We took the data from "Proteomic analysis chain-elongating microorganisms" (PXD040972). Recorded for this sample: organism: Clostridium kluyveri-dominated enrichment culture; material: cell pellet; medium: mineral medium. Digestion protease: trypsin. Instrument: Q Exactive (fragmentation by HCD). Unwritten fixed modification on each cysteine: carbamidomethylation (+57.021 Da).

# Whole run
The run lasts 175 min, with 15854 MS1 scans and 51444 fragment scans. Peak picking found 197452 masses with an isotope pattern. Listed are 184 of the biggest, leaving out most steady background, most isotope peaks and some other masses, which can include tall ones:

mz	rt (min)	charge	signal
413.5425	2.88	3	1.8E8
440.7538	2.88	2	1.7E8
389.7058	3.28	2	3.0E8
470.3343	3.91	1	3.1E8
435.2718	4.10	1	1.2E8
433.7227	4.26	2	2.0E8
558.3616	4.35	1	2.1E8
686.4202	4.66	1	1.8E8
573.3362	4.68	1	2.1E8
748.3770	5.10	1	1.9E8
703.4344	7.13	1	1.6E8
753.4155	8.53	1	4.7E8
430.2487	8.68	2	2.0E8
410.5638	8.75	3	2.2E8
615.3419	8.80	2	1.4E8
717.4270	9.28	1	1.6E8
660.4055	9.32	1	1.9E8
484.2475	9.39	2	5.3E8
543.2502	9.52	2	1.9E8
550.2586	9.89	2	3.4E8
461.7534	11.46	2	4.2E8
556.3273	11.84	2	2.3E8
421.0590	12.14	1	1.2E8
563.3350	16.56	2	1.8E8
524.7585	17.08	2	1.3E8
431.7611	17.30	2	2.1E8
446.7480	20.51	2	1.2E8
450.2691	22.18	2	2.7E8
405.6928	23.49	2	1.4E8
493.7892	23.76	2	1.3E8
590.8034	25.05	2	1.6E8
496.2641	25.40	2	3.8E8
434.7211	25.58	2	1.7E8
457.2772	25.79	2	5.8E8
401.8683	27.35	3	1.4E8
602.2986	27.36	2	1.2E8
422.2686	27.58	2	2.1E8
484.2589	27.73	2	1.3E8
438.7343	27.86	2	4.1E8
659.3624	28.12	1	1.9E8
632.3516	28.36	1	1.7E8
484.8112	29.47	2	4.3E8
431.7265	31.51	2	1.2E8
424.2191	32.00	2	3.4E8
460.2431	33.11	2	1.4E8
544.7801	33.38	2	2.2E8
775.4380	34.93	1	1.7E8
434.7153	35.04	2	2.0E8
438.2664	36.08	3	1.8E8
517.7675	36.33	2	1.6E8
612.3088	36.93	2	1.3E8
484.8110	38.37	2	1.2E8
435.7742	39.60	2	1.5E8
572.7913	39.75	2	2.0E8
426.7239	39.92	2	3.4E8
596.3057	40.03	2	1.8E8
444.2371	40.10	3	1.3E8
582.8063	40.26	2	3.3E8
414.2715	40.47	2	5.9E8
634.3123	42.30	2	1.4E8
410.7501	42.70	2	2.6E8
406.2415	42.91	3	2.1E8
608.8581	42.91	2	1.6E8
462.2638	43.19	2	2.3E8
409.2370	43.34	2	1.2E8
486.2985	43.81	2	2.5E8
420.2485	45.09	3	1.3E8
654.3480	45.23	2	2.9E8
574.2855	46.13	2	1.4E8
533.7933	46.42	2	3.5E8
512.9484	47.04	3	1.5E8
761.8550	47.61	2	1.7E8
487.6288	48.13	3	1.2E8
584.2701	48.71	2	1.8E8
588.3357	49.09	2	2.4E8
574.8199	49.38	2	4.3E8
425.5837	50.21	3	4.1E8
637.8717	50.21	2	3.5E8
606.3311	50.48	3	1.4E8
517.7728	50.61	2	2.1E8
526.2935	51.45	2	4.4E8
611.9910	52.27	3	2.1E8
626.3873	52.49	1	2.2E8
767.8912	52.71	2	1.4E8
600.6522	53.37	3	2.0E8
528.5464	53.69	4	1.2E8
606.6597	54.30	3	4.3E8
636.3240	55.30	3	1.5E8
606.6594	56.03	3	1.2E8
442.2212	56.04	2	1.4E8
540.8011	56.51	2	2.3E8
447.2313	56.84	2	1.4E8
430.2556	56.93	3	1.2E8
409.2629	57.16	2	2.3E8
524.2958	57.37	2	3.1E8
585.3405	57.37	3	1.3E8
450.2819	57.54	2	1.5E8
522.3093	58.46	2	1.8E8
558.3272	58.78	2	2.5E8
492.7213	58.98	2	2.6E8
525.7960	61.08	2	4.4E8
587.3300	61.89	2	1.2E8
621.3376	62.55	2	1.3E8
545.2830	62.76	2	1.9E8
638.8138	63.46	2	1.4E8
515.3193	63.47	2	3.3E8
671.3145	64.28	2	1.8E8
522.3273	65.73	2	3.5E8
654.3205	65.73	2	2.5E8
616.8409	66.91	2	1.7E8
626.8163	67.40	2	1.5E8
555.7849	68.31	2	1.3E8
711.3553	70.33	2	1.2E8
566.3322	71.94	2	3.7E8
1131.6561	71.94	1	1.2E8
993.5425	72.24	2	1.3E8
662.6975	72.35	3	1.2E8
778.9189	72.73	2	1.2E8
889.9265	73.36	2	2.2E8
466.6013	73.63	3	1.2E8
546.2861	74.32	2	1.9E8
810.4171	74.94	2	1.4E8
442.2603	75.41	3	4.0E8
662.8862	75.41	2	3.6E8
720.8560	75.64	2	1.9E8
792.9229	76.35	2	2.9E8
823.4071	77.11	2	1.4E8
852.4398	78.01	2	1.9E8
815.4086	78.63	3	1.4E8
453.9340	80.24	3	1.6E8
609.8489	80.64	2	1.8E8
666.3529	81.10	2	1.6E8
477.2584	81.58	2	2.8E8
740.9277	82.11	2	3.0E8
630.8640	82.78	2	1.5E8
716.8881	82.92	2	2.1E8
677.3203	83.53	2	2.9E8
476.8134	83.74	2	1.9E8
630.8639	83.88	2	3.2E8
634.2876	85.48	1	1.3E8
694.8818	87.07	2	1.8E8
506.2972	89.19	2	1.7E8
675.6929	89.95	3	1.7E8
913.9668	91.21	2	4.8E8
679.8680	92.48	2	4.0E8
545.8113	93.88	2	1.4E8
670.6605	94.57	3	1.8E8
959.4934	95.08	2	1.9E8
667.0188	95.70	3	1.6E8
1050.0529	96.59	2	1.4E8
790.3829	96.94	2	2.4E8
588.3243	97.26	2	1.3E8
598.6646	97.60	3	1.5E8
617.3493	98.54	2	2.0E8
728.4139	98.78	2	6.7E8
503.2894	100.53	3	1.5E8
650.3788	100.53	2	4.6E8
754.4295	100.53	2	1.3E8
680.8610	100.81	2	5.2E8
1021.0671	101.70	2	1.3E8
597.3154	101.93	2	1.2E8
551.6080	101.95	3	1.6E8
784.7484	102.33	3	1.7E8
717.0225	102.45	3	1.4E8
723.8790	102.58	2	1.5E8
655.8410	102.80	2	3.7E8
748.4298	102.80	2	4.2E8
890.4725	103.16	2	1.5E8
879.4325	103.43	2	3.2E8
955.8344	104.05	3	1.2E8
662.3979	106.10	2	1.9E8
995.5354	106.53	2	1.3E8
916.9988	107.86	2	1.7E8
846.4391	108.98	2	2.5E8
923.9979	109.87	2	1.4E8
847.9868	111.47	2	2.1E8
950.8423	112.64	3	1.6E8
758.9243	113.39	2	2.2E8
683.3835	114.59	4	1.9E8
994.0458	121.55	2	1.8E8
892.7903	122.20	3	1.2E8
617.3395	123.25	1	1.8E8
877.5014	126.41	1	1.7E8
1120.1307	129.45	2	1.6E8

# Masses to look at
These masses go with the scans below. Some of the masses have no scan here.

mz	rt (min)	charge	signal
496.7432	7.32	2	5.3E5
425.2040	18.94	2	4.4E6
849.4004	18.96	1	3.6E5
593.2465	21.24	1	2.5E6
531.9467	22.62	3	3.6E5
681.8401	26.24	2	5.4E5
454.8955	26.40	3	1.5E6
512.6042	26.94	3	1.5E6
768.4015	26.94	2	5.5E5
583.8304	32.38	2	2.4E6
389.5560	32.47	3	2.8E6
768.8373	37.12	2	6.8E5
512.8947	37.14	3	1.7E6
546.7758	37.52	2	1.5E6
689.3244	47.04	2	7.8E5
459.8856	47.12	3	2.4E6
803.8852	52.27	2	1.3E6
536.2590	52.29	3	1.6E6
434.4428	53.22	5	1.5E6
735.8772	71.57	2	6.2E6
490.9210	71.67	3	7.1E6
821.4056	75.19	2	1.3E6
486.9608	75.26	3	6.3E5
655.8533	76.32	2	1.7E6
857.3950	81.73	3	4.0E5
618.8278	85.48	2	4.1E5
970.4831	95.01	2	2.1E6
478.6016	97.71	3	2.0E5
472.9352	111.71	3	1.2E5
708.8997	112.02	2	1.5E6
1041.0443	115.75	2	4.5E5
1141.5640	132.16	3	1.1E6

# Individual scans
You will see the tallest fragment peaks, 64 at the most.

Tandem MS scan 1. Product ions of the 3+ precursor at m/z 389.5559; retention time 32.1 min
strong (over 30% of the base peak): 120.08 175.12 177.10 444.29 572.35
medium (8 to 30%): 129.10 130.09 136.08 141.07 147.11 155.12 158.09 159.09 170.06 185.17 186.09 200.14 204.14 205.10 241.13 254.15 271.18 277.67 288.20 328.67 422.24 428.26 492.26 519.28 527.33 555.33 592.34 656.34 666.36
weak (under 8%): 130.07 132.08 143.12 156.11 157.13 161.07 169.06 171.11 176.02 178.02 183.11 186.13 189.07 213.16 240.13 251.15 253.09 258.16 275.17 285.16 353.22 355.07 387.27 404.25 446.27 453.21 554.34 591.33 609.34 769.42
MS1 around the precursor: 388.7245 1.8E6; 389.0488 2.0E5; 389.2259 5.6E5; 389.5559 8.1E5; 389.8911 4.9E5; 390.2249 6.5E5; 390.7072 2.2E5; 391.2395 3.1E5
Fragment assignments: [(147.11, "y1 +K"), (204.14, "y2 +G"), (404.25, "y4 +SI"), (519.28, "y5 +D"), (656.34, "y6 +H"), (328.67, "y6^2+"), (769.42, "y7 +I"), (186.09, "b2 +AN"), (129.10, "y1-H2O"), (130.09, "y1-NH3"), (169.06, "b2-NH3"), (158.09, "a2"), (271.18, "a3")]
Sequence: ANIVIHDSIGK
Match confidence: 0.90

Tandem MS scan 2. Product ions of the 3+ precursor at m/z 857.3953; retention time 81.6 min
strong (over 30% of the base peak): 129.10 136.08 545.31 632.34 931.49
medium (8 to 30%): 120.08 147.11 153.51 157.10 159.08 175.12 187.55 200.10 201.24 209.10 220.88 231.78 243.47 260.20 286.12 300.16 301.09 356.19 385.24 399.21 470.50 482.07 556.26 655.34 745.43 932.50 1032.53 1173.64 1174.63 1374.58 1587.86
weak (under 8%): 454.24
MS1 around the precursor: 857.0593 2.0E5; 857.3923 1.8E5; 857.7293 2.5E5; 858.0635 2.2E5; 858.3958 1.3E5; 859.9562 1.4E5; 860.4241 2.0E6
Fragment assignments: [(147.11, "y1 +K"), (260.20, "y2 +L"), (545.31, "y5 +PGM"), (632.34, "y6 +S"), (745.43, "y7 +I"), (931.49, "y9 +GE"), (1032.53, "y10 +T"), (157.10, "b2 +VG"), (356.19, "b4 +AQ"), (1374.58, "b13"), (129.10, "a2"), (159.08, "int. TG"), (200.10, "int. AQ"), (286.12, "int. PGM"), (300.16, "int. GEI"), (136.08, "immonium Y")]
Sequence: VGAQNMHYEESGAYTGEISPGMLK with an M+1 precursor
Match confidence: 0.90

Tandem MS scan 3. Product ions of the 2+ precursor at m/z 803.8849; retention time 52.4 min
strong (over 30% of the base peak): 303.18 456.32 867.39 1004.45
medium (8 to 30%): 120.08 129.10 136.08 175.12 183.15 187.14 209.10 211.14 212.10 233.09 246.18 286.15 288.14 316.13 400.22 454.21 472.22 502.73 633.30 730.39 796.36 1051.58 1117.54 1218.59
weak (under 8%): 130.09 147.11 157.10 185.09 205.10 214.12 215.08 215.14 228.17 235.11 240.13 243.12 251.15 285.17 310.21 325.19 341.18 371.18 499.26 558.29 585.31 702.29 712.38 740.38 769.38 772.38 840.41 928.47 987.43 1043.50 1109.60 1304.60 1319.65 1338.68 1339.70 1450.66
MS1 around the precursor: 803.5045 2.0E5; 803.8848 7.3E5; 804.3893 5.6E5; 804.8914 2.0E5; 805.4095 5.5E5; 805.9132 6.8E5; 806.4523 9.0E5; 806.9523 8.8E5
Fragment assignments: [(175.12, "y1 +R"), (303.18, "y2 +Q"), (633.30, "y5 +TND"), (796.36, "y6 +Y"), (867.39, "y7 +A"), (1004.45, "y8 +H"), (502.73, "y8^2+"), (1117.54, "y9 +I"), (1218.59, "y10 +T"), (1319.65, "y11 +T"), (1450.66, "y12 +M"), (157.10, "b2 +GV"), (288.14, "b3 +M"), (740.38, "b7"), (1304.60, "b12"), (285.17, "y2-H2O"), (286.15, "y2-NH3"), (987.43, "y8-NH3"), (371.18, "b4-H2O"), (472.22, "b5-H2O"), (585.31, "b6-H2O"), (129.10, "a2"), (712.38, "a7"), (187.14, "int. TI-CO"), (205.10, "int. MT-CO"), (209.10, "int. HA"), (215.08, "int. MT-H2O"), (215.14, "int. TI"), (233.09, "int. MT"), (235.11, "int. AY"), (251.15, "int. IH"), (136.08, "immonium Y")]
Sequence: GVMTTIHAYTNDQR
Match confidence: 0.99

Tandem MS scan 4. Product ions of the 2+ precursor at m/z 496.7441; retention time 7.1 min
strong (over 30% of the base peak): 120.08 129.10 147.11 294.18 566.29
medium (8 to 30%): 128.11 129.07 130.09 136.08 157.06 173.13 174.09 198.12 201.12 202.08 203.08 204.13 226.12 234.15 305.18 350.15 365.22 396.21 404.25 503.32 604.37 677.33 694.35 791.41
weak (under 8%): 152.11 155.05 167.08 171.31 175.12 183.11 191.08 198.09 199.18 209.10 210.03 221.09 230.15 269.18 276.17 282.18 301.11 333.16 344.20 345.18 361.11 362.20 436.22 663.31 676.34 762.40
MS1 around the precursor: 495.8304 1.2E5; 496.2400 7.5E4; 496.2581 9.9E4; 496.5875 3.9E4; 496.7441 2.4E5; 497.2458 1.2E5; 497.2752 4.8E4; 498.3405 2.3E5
Fragment assignments: [(147.11, "y1 +K"), (234.15, "y2 +S"), (362.20, "y3 +Q"), (566.29, "y5 +GF"), (694.35, "y6 +Q"), (791.41, "y7 +P"), (396.21, "y7^2+"), (202.08, "b2 +NS"), (129.10, "y1-H2O"), (130.09, "y1-NH3"), (344.20, "y3-H2O"), (345.18, "y3-NH3"), (676.34, "y6-H2O"), (677.33, "y6-NH3"), (174.09, "a2"), (333.16, "int. QGF"), (120.08, "immonium F")]
Sequence: NSPQGFQSK
Match confidence: 0.95

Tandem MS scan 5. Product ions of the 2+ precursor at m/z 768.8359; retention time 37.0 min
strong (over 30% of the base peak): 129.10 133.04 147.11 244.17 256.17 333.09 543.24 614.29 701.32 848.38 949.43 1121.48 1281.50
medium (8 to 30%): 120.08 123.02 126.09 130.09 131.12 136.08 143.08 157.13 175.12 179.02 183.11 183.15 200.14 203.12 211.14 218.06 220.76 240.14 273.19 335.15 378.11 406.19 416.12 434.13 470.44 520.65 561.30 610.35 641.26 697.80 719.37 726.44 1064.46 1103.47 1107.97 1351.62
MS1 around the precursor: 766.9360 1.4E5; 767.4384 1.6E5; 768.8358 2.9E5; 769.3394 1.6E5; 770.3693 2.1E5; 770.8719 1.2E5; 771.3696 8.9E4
Fragment assignments: [(175.12, "y1 +R"), (335.15, "y2 +C"), (406.19, "y3 +A"), (543.24, "y4 +H"), (614.29, "y5 +A"), (701.32, "y6 +S"), (848.38, "y7 +F"), (949.43, "y8 +T"), (1064.46, "y9 +D"), (1121.48, "y10 +G"), (1281.50, "y11 +C"), (641.26, "y11^2+"), (697.80, "y12^2+ +L"), (143.08, "b2 +AA"), (256.17, "b3 +L"), (1103.47, "y10-H2O"), (218.06, "int. CG"), (333.09, "int. CGD"), (434.13, "int. CGDT"), (120.08, "immonium F"), (133.04, "immonium C(cam)")]
Sequence: AALCGDTFSAHACR
Match confidence: 0.99

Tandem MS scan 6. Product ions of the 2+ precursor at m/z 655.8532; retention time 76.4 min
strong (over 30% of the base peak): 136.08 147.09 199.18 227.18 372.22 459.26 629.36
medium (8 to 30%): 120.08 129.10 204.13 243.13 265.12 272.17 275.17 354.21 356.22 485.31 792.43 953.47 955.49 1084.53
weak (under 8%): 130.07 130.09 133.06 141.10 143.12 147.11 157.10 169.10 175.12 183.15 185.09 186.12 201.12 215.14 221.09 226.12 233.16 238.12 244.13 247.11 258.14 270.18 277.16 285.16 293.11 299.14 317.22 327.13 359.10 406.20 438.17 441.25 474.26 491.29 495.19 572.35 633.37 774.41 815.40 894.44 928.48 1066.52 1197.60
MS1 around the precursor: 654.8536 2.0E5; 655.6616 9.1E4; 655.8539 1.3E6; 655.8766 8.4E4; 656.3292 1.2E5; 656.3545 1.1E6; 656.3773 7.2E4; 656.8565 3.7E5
Fragment assignments: [(147.11, "y1 +K"), (204.13, "y2 +G"), (275.17, "y3 +A"), (372.22, "y4 +P"), (459.26, "y5 +S"), (572.35, "y6 +L"), (629.36, "y7 +G"), (792.43, "y8 +Y"), (955.49, "y9 +Y"), (1084.53, "y10 +E"), (227.18, "b2 +LL"), (356.22, "b3 +E"), (129.10, "y1-H2O"), (130.09, "y1-NH3"), (186.12, "y2-H2O"), (258.14, "y3-NH3"), (354.21, "y4-H2O"), (441.25, "y5-H2O"), (774.41, "y8-H2O"), (1066.52, "y10-H2O"), (199.18, "a2"), (141.10, "int. PA-CO"), (157.10, "int. SP-CO"), (169.10, "int. PA"), (185.09, "int. SP"), (201.12, "int. LS"), (215.14, "int. LE-CO"), (221.09, "int. YG"), (226.12, "int. PAG"), (243.13, "int. LE"), (265.12, "int. EY-CO"), (293.11, "int. EY"), (299.14, "int. YY-CO"), (327.13, "int. YY"), (406.20, "int. LEY"), (136.08, "immonium Y")]
Sequence: LLEYYGLSPAGK
Match confidence: 0.99

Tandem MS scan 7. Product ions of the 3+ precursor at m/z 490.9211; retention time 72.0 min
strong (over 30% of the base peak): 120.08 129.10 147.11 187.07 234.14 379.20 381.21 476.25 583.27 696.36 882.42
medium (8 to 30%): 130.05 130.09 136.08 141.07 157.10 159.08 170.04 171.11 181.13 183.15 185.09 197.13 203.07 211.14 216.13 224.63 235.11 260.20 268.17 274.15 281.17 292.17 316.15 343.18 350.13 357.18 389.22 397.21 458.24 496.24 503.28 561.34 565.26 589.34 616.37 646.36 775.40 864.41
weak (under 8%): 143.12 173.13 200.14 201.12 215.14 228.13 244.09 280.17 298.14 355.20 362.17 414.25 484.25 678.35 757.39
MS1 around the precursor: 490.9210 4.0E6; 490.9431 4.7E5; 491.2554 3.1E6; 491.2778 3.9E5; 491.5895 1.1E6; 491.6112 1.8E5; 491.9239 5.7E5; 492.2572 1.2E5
Fragment assignments: [(147.11, "y1 +K"), (234.14, "y2 +S"), (381.21, "y3 +F"), (496.24, "y4 +D"), (583.27, "y5 +S"), (696.36, "y6 +L"), (882.42, "y8 +GE"), (292.17, "b2 +KY"), (379.20, "b3 +S"), (476.25, "b4 +P"), (589.34, "b5 +I"), (646.36, "b6 +G"), (775.40, "b7 +E"), (129.10, "y1-H2O"), (130.09, "y1-NH3"), (216.13, "y2-H2O"), (565.26, "y5-H2O"), (678.35, "y6-H2O"), (864.41, "y8-H2O"), (274.15, "b2-H2O"), (362.17, "b3-NH3"), (458.24, "b4-H2O"), (757.39, "b7-H2O"), (561.34, "a5"), (143.12, "int. IG-CO"), (157.10, "int. SP-CO"), (159.08, "int. GE-CO"), (171.11, "int. IG"), (173.13, "int. LS-CO"), (183.15, "int. PI-CO"), (185.09, "int. SP"), (187.07, "int. GE"), (201.12, "int. LS"), (203.07, "int. SD"), (211.14, "int. PI"), (235.11, "int. FS"), (268.17, "int. PIG"), (298.14, "int. LSD-H2O"), (316.15, "int. LSD"), (350.13, "int. SDF"), (355.20, "int. SPIG"), (397.21, "int. PIGE"), (120.08, "immonium F"), (136.08, "immonium Y")]
Sequence: KYSPIGELSDFSK
Match confidence: 0.99

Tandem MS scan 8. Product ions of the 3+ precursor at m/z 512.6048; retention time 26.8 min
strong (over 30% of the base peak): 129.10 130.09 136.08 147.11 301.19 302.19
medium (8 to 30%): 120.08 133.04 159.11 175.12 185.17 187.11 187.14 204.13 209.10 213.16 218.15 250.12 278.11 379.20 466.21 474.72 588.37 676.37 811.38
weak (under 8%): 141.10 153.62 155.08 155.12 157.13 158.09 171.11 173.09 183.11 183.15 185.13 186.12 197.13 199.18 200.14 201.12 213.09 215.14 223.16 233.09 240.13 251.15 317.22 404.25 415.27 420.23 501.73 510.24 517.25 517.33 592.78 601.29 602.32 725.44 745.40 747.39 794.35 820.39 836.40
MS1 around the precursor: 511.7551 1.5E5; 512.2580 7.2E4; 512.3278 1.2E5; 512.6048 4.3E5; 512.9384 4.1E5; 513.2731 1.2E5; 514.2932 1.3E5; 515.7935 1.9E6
Fragment assignments: [(147.11, "y1 +K"), (218.15, "y2 +A"), (317.22, "y3 +V"), (159.11, "y3^2+"), (404.25, "y4 +S"), (517.33, "y5 +L"), (588.37, "y6 +A"), (186.12, "b2 +KG"), (420.23, "b4 +AY"), (811.38, "b7 +NYN"), (474.72, "b8^2+ +H"), (510.24, "b9^2+ +A"), (129.10, "y1-H2O"), (130.09, "y1-NH3"), (200.14, "y2-H2O"), (201.12, "y2-NH3"), (240.13, "b3-NH3"), (120.08, "b3-H2O^2+"), (517.25, "b5-NH3"), (794.35, "b7-NH3"), (466.21, "b8-NH3^2+"), (601.29, "b11-H2O^2+"), (157.13, "int. AL-CO"), (171.11, "int. VA"), (185.13, "int. AL"), (187.11, "int. SV"), (209.10, "int. HA"), (250.12, "int. YN-CO"), (278.11, "int. YN"), (136.08, "immonium Y")]
Sequence: KGAYNYNHALSVAK
Match confidence: 0.99

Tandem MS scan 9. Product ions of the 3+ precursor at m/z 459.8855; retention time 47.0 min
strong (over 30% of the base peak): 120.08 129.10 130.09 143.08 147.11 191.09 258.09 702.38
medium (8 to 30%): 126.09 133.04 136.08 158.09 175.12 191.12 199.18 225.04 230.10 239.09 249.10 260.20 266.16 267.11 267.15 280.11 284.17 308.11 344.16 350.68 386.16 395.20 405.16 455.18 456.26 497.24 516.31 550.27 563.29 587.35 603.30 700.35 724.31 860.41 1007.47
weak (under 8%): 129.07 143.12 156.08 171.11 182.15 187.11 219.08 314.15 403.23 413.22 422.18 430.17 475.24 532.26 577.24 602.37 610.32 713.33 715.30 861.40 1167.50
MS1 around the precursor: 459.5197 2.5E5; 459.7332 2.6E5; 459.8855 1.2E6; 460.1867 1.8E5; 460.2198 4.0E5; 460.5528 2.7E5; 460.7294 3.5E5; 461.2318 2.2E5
Fragment assignments: [(147.11, "y1 +K"), (284.17, "y2 +H"), (413.22, "y3 +E"), (550.27, "y4 +H"), (713.33, "y5 +Y"), (860.41, "y6 +F"), (1007.47, "y7 +F"), (1167.50, "y8 +C"), (129.10, "y1-H2O"), (130.09, "y1-NH3"), (266.16, "y2-H2O"), (267.15, "y2-NH3"), (395.20, "y3-H2O"), (532.26, "y4-H2O"), (405.16, "int. PCF"), (430.17, "int. YHE"), (455.18, "int. CFF"), (120.08, "immonium F"), (133.04, "immonium C(cam)"), (136.08, "immonium Y")]
Sequence: IPCFFYHEHK
Match confidence: 0.99

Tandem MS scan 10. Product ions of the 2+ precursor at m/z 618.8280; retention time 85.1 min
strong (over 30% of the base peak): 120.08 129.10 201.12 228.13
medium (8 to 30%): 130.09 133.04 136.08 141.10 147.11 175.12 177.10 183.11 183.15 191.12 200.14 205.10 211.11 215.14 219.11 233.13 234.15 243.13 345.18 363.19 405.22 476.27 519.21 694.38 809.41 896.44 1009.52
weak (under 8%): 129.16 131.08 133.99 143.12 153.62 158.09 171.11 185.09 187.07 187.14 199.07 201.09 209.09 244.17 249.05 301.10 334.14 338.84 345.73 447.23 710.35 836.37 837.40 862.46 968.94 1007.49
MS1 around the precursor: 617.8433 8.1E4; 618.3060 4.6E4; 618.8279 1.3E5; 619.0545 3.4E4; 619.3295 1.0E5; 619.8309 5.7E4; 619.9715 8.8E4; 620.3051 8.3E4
Fragment assignments: [(147.11, "y1 +K"), (234.15, "y2 +S"), (363.19, "y3 +E"), (476.27, "y4 +L"), (694.38, "y6 +AF"), (809.41, "y7 +D"), (896.44, "y8 +S"), (1009.52, "y9 +I"), (228.13, "b2 +IN"), (129.10, "y1-H2O"), (130.09, "y1-NH3"), (345.18, "y3-H2O"), (211.11, "b2-NH3"), (200.14, "a2"), (183.11, "int. IS-H2O"), (187.07, "int. DA"), (191.12, "int. AF-CO"), (201.12, "int. IS"), (215.14, "int. LE-CO"), (219.11, "int. AF"), (243.13, "int. LE"), (334.14, "int. DAF"), (120.08, "immonium F")]
Sequence: INISDAFLESK
Match confidence: 0.99

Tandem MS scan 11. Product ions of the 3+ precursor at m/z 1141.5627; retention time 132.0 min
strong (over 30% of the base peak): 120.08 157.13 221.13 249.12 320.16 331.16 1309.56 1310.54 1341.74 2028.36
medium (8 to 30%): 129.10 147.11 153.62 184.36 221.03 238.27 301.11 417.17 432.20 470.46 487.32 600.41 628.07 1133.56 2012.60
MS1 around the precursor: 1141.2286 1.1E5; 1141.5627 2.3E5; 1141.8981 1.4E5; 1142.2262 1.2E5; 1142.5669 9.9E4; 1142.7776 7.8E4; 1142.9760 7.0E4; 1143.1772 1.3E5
Fragment assignments: [(147.11, "y1 +K"), (487.32, "y4 +QVL"), (600.41, "y5 +L"), (1341.74, "y12"), (249.12, "b2 +TF"), (320.16, "b3 +A"), (129.10, "y1-H2O"), (221.13, "a2"), (120.08, "immonium F")]
Sequence: TFALETQDENAKNDFENIAQNLDEALQVLK with an M+1 precursor
Match confidence: 0.45

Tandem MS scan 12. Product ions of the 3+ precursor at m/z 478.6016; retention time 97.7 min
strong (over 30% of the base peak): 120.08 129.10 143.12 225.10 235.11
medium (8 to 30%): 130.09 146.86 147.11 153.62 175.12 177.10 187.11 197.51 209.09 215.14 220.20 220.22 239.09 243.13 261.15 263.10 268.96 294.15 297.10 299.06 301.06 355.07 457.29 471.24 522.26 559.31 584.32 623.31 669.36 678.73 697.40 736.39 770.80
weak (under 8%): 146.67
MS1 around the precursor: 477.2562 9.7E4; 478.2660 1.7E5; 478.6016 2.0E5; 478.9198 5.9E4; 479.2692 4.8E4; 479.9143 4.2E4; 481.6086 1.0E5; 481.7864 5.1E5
Fragment assignments: [(147.11, "y1 +K"), (294.15, "y2 +M[Oxidation]"), (522.26, "y4 +DI"), (623.31, "y5 +T"), (736.39, "y6 +L"), (225.10, "b2 +HS"), (471.24, "b4 +VF"), (584.32, "b5 +L"), (697.40, "b6 +L"), (129.10, "y1-H2O"), (130.09, "y1-NH3"), (559.31, "y5-CH4SO"), (120.08, "immonium F")]
Sequence: HSVFLLLTDIM[Oxidation]K with an M+1 precursor
Match confidence: 0.99

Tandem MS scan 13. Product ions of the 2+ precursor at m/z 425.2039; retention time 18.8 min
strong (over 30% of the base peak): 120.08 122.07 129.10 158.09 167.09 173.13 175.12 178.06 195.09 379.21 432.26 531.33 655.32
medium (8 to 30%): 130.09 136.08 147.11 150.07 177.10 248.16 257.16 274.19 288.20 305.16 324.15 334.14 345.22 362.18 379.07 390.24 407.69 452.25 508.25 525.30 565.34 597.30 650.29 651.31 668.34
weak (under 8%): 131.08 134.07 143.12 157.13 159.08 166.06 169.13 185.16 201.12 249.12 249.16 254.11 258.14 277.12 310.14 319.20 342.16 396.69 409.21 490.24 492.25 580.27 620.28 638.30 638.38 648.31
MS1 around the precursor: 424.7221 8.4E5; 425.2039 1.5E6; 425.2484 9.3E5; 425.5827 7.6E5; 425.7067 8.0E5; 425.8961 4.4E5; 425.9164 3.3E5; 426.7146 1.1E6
Fragment assignments: [(175.12, "y1 +R"), (379.21, "y3 +GF"), (508.25, "y4 +E"), (655.32, "y5 +F"), (396.69, "y6^2+ +H"), (195.09, "b2 +GH"), (342.16, "b3 +F"), (158.09, "y1-NH3"), (305.16, "y2-NH3"), (362.18, "y3-NH3"), (490.24, "y4-H2O"), (638.30, "y5-NH3"), (167.09, "a2"), (249.12, "int. FE-CO"), (277.12, "int. FE"), (334.14, "int. FEG"), (120.08, "immonium F")]
Sequence: GHFEGFR
Match confidence: 0.98

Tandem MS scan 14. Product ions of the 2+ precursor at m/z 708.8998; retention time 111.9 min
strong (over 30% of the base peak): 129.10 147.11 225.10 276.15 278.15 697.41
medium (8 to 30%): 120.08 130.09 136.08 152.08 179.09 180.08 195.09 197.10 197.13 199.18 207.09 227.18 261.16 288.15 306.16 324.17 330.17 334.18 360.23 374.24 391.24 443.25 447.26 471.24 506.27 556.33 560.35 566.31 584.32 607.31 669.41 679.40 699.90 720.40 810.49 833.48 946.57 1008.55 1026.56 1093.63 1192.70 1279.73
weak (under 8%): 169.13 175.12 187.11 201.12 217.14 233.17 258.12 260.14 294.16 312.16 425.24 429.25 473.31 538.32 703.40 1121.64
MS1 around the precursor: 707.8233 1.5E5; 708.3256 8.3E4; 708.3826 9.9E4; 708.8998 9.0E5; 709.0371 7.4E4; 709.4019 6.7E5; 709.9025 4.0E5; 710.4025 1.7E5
Fragment assignments: [(147.11, "y1 +K"), (278.15, "y2 +M"), (391.24, "y3 +I"), (506.27, "y4 +D"), (607.31, "y5 +T"), (720.40, "y6 +L"), (833.48, "y7 +L"), (946.57, "y8 +L"), (1093.63, "y9 +F"), (1192.70, "y10 +V"), (1279.73, "y11 +S"), (225.10, "b2 +HS"), (324.17, "b3 +V"), (471.24, "b4 +F"), (584.32, "b5 +L"), (697.41, "b6 +L"), (810.49, "b7 +L"), (1026.56, "b9 +TD"), (129.10, "y1-H2O"), (130.09, "y1-NH3"), (260.14, "y2-H2O"), (538.32, "y9-H2O^2+"), (207.09, "b2-H2O"), (306.16, "b3-H2O"), (566.31, "b5-H2O"), (679.40, "b6-H2O"), (447.26, "b8-H2O^2+"), (1008.55, "b9-H2O"), (1121.64, "b10-H2O"), (197.10, "a2"), (669.41, "a6"), (699.90, "precursor-H2O^2+"), (187.11, "int. SV"), (199.18, "int. LL-CO"), (227.18, "int. LL"), (233.17, "int. FL-CO"), (261.16, "int. FL"), (312.16, "int. LTD-H2O"), (330.17, "int. LTD"), (334.18, "int. SVF"), (360.23, "int. VFL"), (374.24, "int. FLL"), (443.25, "int. LLTD"), (473.31, "int. VFLL"), (120.08, "immonium F")]
Sequence: HSVFLLLTDIMK
Match confidence: 0.99

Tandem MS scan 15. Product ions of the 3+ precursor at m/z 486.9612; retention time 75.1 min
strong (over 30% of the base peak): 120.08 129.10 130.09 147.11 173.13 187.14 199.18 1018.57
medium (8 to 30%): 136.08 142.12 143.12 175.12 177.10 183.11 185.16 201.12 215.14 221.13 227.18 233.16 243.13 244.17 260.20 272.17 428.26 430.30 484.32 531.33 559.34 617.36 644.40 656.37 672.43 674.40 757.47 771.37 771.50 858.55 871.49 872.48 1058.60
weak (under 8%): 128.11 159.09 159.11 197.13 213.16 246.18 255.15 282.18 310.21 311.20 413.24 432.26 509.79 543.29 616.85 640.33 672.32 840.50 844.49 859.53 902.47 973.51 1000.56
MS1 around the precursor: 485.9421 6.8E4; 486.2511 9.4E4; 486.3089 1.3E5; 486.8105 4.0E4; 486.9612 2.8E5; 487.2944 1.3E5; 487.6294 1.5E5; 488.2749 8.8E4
Fragment assignments: [(147.11, "y1 +K"), (260.20, "y2 +I"), (871.49, "y8"), (1018.57, "y9 +F"), (509.79, "y9^2+"), (616.85, "y11^2+ +TI"), (227.18, "b2 +II"), (129.10, "y1-H2O"), (130.09, "y1-NH3"), (1000.56, "y9-H2O"), (310.21, "b3-H2O"), (199.18, "a2"), (120.08, "immonium F"), (617.36, "y11^2+ 13C")]
Sequence: IITIFGTRPEAIK
Match confidence: 0.90

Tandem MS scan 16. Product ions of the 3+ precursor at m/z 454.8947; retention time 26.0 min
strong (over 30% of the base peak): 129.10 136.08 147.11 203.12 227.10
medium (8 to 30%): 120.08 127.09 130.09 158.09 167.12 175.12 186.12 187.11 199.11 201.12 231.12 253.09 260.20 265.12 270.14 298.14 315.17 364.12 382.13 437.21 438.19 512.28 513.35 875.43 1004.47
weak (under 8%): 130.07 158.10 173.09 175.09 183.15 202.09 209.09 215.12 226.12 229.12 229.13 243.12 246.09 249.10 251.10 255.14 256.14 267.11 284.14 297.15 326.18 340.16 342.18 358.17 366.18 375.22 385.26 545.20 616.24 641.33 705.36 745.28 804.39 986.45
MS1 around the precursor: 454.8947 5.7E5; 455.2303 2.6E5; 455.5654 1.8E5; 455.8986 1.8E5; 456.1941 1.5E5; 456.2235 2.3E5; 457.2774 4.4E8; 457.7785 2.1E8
Fragment assignments: [(147.11, "y1 +K"), (260.20, "y2 +L"), (375.22, "y3 +D"), (512.28, "y4 +H"), (641.33, "y5 +E"), (804.39, "y6 +Y"), (875.43, "y7 +A"), (1004.47, "y8 +E"), (129.10, "y1-H2O"), (130.09, "y1-NH3"), (986.45, "y8-H2O"), (243.12, "b2-NH3"), (366.18, "int. HDL"), (382.13, "int. EHD"), (545.20, "int. YEHD"), (136.08, "immonium Y")]
Sequence: KMVEAYEHDLK
Match confidence: 0.99

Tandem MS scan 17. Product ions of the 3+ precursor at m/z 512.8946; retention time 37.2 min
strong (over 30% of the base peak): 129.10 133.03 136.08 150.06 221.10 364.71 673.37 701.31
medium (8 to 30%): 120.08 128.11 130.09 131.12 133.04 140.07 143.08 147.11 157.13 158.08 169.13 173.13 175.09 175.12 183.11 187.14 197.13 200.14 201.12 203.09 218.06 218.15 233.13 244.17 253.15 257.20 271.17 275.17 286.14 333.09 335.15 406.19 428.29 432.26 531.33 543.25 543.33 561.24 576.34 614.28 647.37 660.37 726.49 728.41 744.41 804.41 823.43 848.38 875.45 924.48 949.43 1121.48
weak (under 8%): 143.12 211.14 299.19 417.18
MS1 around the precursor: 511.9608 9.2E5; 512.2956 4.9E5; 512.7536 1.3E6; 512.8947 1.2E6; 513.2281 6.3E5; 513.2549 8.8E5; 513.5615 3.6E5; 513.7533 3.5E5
Same neutral mass as scan 5, in a different charge state and at about the same time. The peaks in common include scan 5's y2, y3, y4, y5, y6, y7, y8 and y10.
Fragment assignments: [(175.12, "y1 +R"), (335.15, "y2 +C"), (406.19, "y3 +A"), (543.25, "y4 +H"), (614.28, "y5 +A"), (701.31, "y6 +S"), (848.38, "y7 +F"), (949.43, "y8 +T"), (1121.48, "y10 +GD"), (561.24, "y10^2+"), (143.08, "b2 +AA"), (120.08, "immonium F"), (133.04, "immonium C(cam)")]
Sequence: AALCGDTFSAHACR
Match confidence: 0.99

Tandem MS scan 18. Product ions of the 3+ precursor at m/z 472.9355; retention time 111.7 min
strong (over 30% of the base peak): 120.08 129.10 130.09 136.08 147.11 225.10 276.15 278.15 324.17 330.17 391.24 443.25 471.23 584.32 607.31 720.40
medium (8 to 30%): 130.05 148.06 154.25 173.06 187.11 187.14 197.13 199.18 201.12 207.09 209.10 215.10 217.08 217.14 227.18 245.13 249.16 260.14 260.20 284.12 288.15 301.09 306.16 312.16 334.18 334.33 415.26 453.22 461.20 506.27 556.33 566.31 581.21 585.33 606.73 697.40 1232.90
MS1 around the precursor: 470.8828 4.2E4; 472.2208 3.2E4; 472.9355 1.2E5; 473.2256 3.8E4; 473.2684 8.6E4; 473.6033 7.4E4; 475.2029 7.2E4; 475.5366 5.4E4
Same neutral mass as scan 14, in a different charge state and at about the same time. Shared peaks include scan 14's b5, b6, y1, y2, y3, y4, y5 and y6.
Fragment assignments: [(147.11, "y1 +K"), (278.15, "y2 +M"), (391.24, "y3 +I"), (506.27, "y4 +D"), (607.31, "y5 +T"), (720.40, "y6 +L"), (225.10, "b2 +HS"), (324.17, "b3 +V"), (471.23, "b4 +F"), (584.32, "b5 +L"), (697.40, "b6 +L"), (129.10, "y1-H2O"), (130.09, "y1-NH3"), (260.14, "y2-H2O"), (207.09, "b2-H2O"), (306.16, "b3-H2O"), (453.22, "b4-H2O"), (566.31, "b5-H2O"), (187.11, "int. SV"), (199.18, "int. LL-CO"), (217.08, "int. TD"), (217.14, "int. IM-CO"), (227.18, "int. LL"), (245.13, "int. IM"), (312.16, "int. LTD-H2O"), (330.17, "int. LTD"), (334.18, "int. SVF"), (443.25, "int. LLTD"), (461.20, "int. TDIM"), (120.08, "immonium F")]
Sequence: HSVFLLLTDIMK
Match confidence: 0.99

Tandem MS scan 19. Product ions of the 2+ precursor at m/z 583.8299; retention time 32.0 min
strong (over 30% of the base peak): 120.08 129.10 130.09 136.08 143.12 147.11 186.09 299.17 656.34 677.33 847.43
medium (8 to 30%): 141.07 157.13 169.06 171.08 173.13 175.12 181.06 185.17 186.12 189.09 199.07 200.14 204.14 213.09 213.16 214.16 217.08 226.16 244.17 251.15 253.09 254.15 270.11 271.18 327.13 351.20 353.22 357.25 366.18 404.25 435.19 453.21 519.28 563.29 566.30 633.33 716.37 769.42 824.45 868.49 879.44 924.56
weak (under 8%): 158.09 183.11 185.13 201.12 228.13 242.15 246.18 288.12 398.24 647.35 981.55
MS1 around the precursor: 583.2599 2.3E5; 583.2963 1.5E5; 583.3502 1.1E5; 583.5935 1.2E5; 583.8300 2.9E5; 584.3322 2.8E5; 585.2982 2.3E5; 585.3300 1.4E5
The same neutral mass as scan 1, at another charge and at about the same time. The peaks in common include scan 1's b2, y1, y2, y4, y5, y6 and y7.
Fragment assignments: [(147.11, "y1 +K"), (204.14, "y2 +G"), (404.25, "y4 +SI"), (519.28, "y5 +D"), (656.34, "y6 +H"), (769.42, "y7 +I"), (868.49, "y8 +V"), (186.09, "b2 +AN"), (299.17, "b3 +I"), (398.24, "b4 +V"), (129.10, "y1-H2O"), (130.09, "y1-NH3"), (186.12, "y2-H2O"), (169.06, "b2-NH3"), (158.09, "a2"), (271.18, "a3"), (366.18, "int. IHD"), (453.21, "int. IHDS")]
Sequence: ANIVIHDSIGK
Match confidence: 0.99

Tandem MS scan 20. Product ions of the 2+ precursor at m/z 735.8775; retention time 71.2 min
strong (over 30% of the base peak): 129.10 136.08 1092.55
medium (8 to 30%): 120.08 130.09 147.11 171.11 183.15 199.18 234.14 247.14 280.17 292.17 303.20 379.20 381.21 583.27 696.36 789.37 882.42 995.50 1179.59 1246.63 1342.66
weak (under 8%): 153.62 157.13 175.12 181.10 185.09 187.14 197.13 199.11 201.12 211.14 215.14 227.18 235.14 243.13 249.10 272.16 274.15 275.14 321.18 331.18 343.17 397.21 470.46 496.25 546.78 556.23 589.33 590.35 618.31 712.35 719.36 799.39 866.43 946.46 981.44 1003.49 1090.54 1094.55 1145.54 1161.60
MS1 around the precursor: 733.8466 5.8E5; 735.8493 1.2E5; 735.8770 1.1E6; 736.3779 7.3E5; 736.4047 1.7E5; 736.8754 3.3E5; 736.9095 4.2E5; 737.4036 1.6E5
The same neutral mass as scan 7, at another charge. The peaks in common include that scan's b5, y1, y2, y3, y4, y5, y6 and y8.
Fragment assignments: [(147.11, "y1 +K"), (234.14, "y2 +S"), (381.21, "y3 +F"), (496.25, "y4 +D"), (583.27, "y5 +S"), (696.36, "y6 +L"), (882.42, "y8 +GE"), (995.50, "y9 +I"), (1092.55, "y10 +P"), (546.78, "y10^2+"), (1179.59, "y11 +S"), (1342.66, "y12 +Y"), (292.17, "b2 +KY"), (379.20, "b3 +S"), (589.33, "b5 +PI"), (1090.54, "b10"), (129.10, "y1-H2O"), (130.09, "y1-NH3"), (274.15, "b2-H2O"), (275.14, "b2-NH3"), (171.11, "int. IG"), (183.15, "int. PI-CO"), (185.09, "int. SP"), (201.12, "int. LS"), (211.14, "int. PI"), (215.14, "int. EL-CO"), (243.13, "int. EL"), (397.21, "int. PIGE"), (120.08, "immonium F"), (136.08, "immonium Y")]
Sequence: KYSPIGELSDFSK
Match confidence: 0.99

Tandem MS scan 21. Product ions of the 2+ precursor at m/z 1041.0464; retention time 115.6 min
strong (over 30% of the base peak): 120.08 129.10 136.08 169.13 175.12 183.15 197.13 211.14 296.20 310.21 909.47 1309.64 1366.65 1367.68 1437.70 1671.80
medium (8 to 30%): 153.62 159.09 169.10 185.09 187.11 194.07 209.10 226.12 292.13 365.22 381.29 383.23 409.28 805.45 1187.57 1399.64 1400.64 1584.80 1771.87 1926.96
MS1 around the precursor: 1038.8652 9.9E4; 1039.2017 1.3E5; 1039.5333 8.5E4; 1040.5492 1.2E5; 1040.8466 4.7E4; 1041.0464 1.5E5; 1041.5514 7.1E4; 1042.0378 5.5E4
Fragment assignments: [(175.12, "y1 +R"), (1309.64, "y10"), (1366.65, "y11 +G"), (1437.70, "y12 +A"), (211.14, "b2 +LP"), (310.21, "b3 +V"), (183.15, "a2"), (169.13, "int. PV-CO"), (197.13, "int. PV"), (226.12, "int. AGP"), (120.08, "immonium F"), (136.08, "immonium Y")]
Sequence: LPVIAFAGPEQEYFLIDR with an M+3 precursor
Match confidence: 0.90

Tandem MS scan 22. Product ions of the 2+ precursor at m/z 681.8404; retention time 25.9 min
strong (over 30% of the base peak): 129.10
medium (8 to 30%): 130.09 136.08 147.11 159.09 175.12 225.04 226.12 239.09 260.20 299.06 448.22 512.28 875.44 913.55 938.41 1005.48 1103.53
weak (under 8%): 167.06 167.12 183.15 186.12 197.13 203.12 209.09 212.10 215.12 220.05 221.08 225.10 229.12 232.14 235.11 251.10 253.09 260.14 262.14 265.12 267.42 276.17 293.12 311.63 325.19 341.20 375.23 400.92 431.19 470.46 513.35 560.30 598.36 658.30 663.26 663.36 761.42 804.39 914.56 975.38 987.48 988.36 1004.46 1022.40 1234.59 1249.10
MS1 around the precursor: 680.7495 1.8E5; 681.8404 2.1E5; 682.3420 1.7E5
The same neutral mass as scan 16, in a different charge state and at about the same time. The peaks in common include scan 16's y1, y2, y3, y4, y6, y7 and y8.
Fragment assignments: [(147.11, "y1 +K"), (260.20, "y2 +L"), (375.23, "y3 +D"), (512.28, "y4 +H"), (804.39, "y6 +YE"), (875.44, "y7 +A"), (1004.46, "y8 +E"), (1103.53, "y9 +V"), (1234.59, "y10 +M"), (260.14, "b2 +KM"), (129.10, "y1-H2O"), (130.09, "y1-NH3"), (341.20, "b3-H2O"), (136.08, "immonium Y")]
Sequence: KMVEAYEHDLK
Match confidence: 0.99

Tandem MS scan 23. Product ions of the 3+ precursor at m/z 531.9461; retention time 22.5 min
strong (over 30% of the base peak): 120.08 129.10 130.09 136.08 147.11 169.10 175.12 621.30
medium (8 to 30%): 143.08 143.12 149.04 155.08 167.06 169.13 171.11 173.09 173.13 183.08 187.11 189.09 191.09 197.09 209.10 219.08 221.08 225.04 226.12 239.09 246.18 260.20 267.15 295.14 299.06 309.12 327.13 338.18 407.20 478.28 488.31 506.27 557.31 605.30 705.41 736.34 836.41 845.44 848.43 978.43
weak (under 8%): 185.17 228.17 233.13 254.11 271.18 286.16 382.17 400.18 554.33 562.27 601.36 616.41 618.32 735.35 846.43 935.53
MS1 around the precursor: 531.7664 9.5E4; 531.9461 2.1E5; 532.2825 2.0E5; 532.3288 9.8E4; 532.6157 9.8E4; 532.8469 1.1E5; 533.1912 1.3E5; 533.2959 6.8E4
Fragment assignments: [(147.11, "y1 +K"), (260.20, "y2 +L"), (488.31, "y4 +EV"), (616.41, "y5 +K"), (407.20, "b3 +RYS"), (506.27, "b4 +V"), (621.30, "b5 +D"), (735.35, "b6 +N"), (978.43, "b8 +EN"), (129.10, "y1-H2O"), (130.09, "y1-NH3"), (478.28, "a4"), (136.08, "immonium Y")]
Sequence: RYSVDNENKEVLK
Match confidence: 0.98

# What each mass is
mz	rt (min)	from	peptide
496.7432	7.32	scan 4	NSPQGFQSK
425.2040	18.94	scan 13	GHFEGFR
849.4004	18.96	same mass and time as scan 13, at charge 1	GHFEGFR
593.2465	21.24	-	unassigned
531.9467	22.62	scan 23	RYSVDNENKEVLK
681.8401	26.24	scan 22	KMVEAYEHDLK
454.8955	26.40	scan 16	KMVEAYEHDLK
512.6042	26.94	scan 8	KGAYNYNHALSVAK
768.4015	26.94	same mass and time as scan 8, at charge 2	KGAYNYNHALSVAK
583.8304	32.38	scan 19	ANIVIHDSIGK
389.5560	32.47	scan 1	ANIVIHDSIGK
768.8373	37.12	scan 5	AALCGDTFSAHACR
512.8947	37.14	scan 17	AALCGDTFSAHACR
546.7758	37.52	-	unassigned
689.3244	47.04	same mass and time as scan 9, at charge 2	IPCFFYHEHK
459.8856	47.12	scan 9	IPCFFYHEHK
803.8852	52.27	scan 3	GVMTTIHAYTNDQR
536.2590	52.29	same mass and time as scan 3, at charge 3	GVMTTIHAYTNDQR
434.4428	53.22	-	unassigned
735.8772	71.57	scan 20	KYSPIGELSDFSK
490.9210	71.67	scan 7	KYSPIGELSDFSK
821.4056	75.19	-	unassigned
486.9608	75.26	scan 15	IITIFGTRPEAIK
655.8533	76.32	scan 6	LLEYYGLSPAGK
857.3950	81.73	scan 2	VGAQNMHYEESGAYTGEISPGMLK with an M+1 precursor
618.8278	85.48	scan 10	INISDAFLESK
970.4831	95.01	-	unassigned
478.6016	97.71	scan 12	HSVFLLLTDIM[Oxidation]K with an M+1 precursor
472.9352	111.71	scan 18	HSVFLLLTDIMK
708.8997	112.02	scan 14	HSVFLLLTDIMK
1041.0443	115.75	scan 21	LPVIAFAGPEQEYFLIDR with an M+3 precursor
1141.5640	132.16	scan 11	TFALETQDENAKNDFENIAQNLDEALQVLK with an M+1 precursor (only a guess)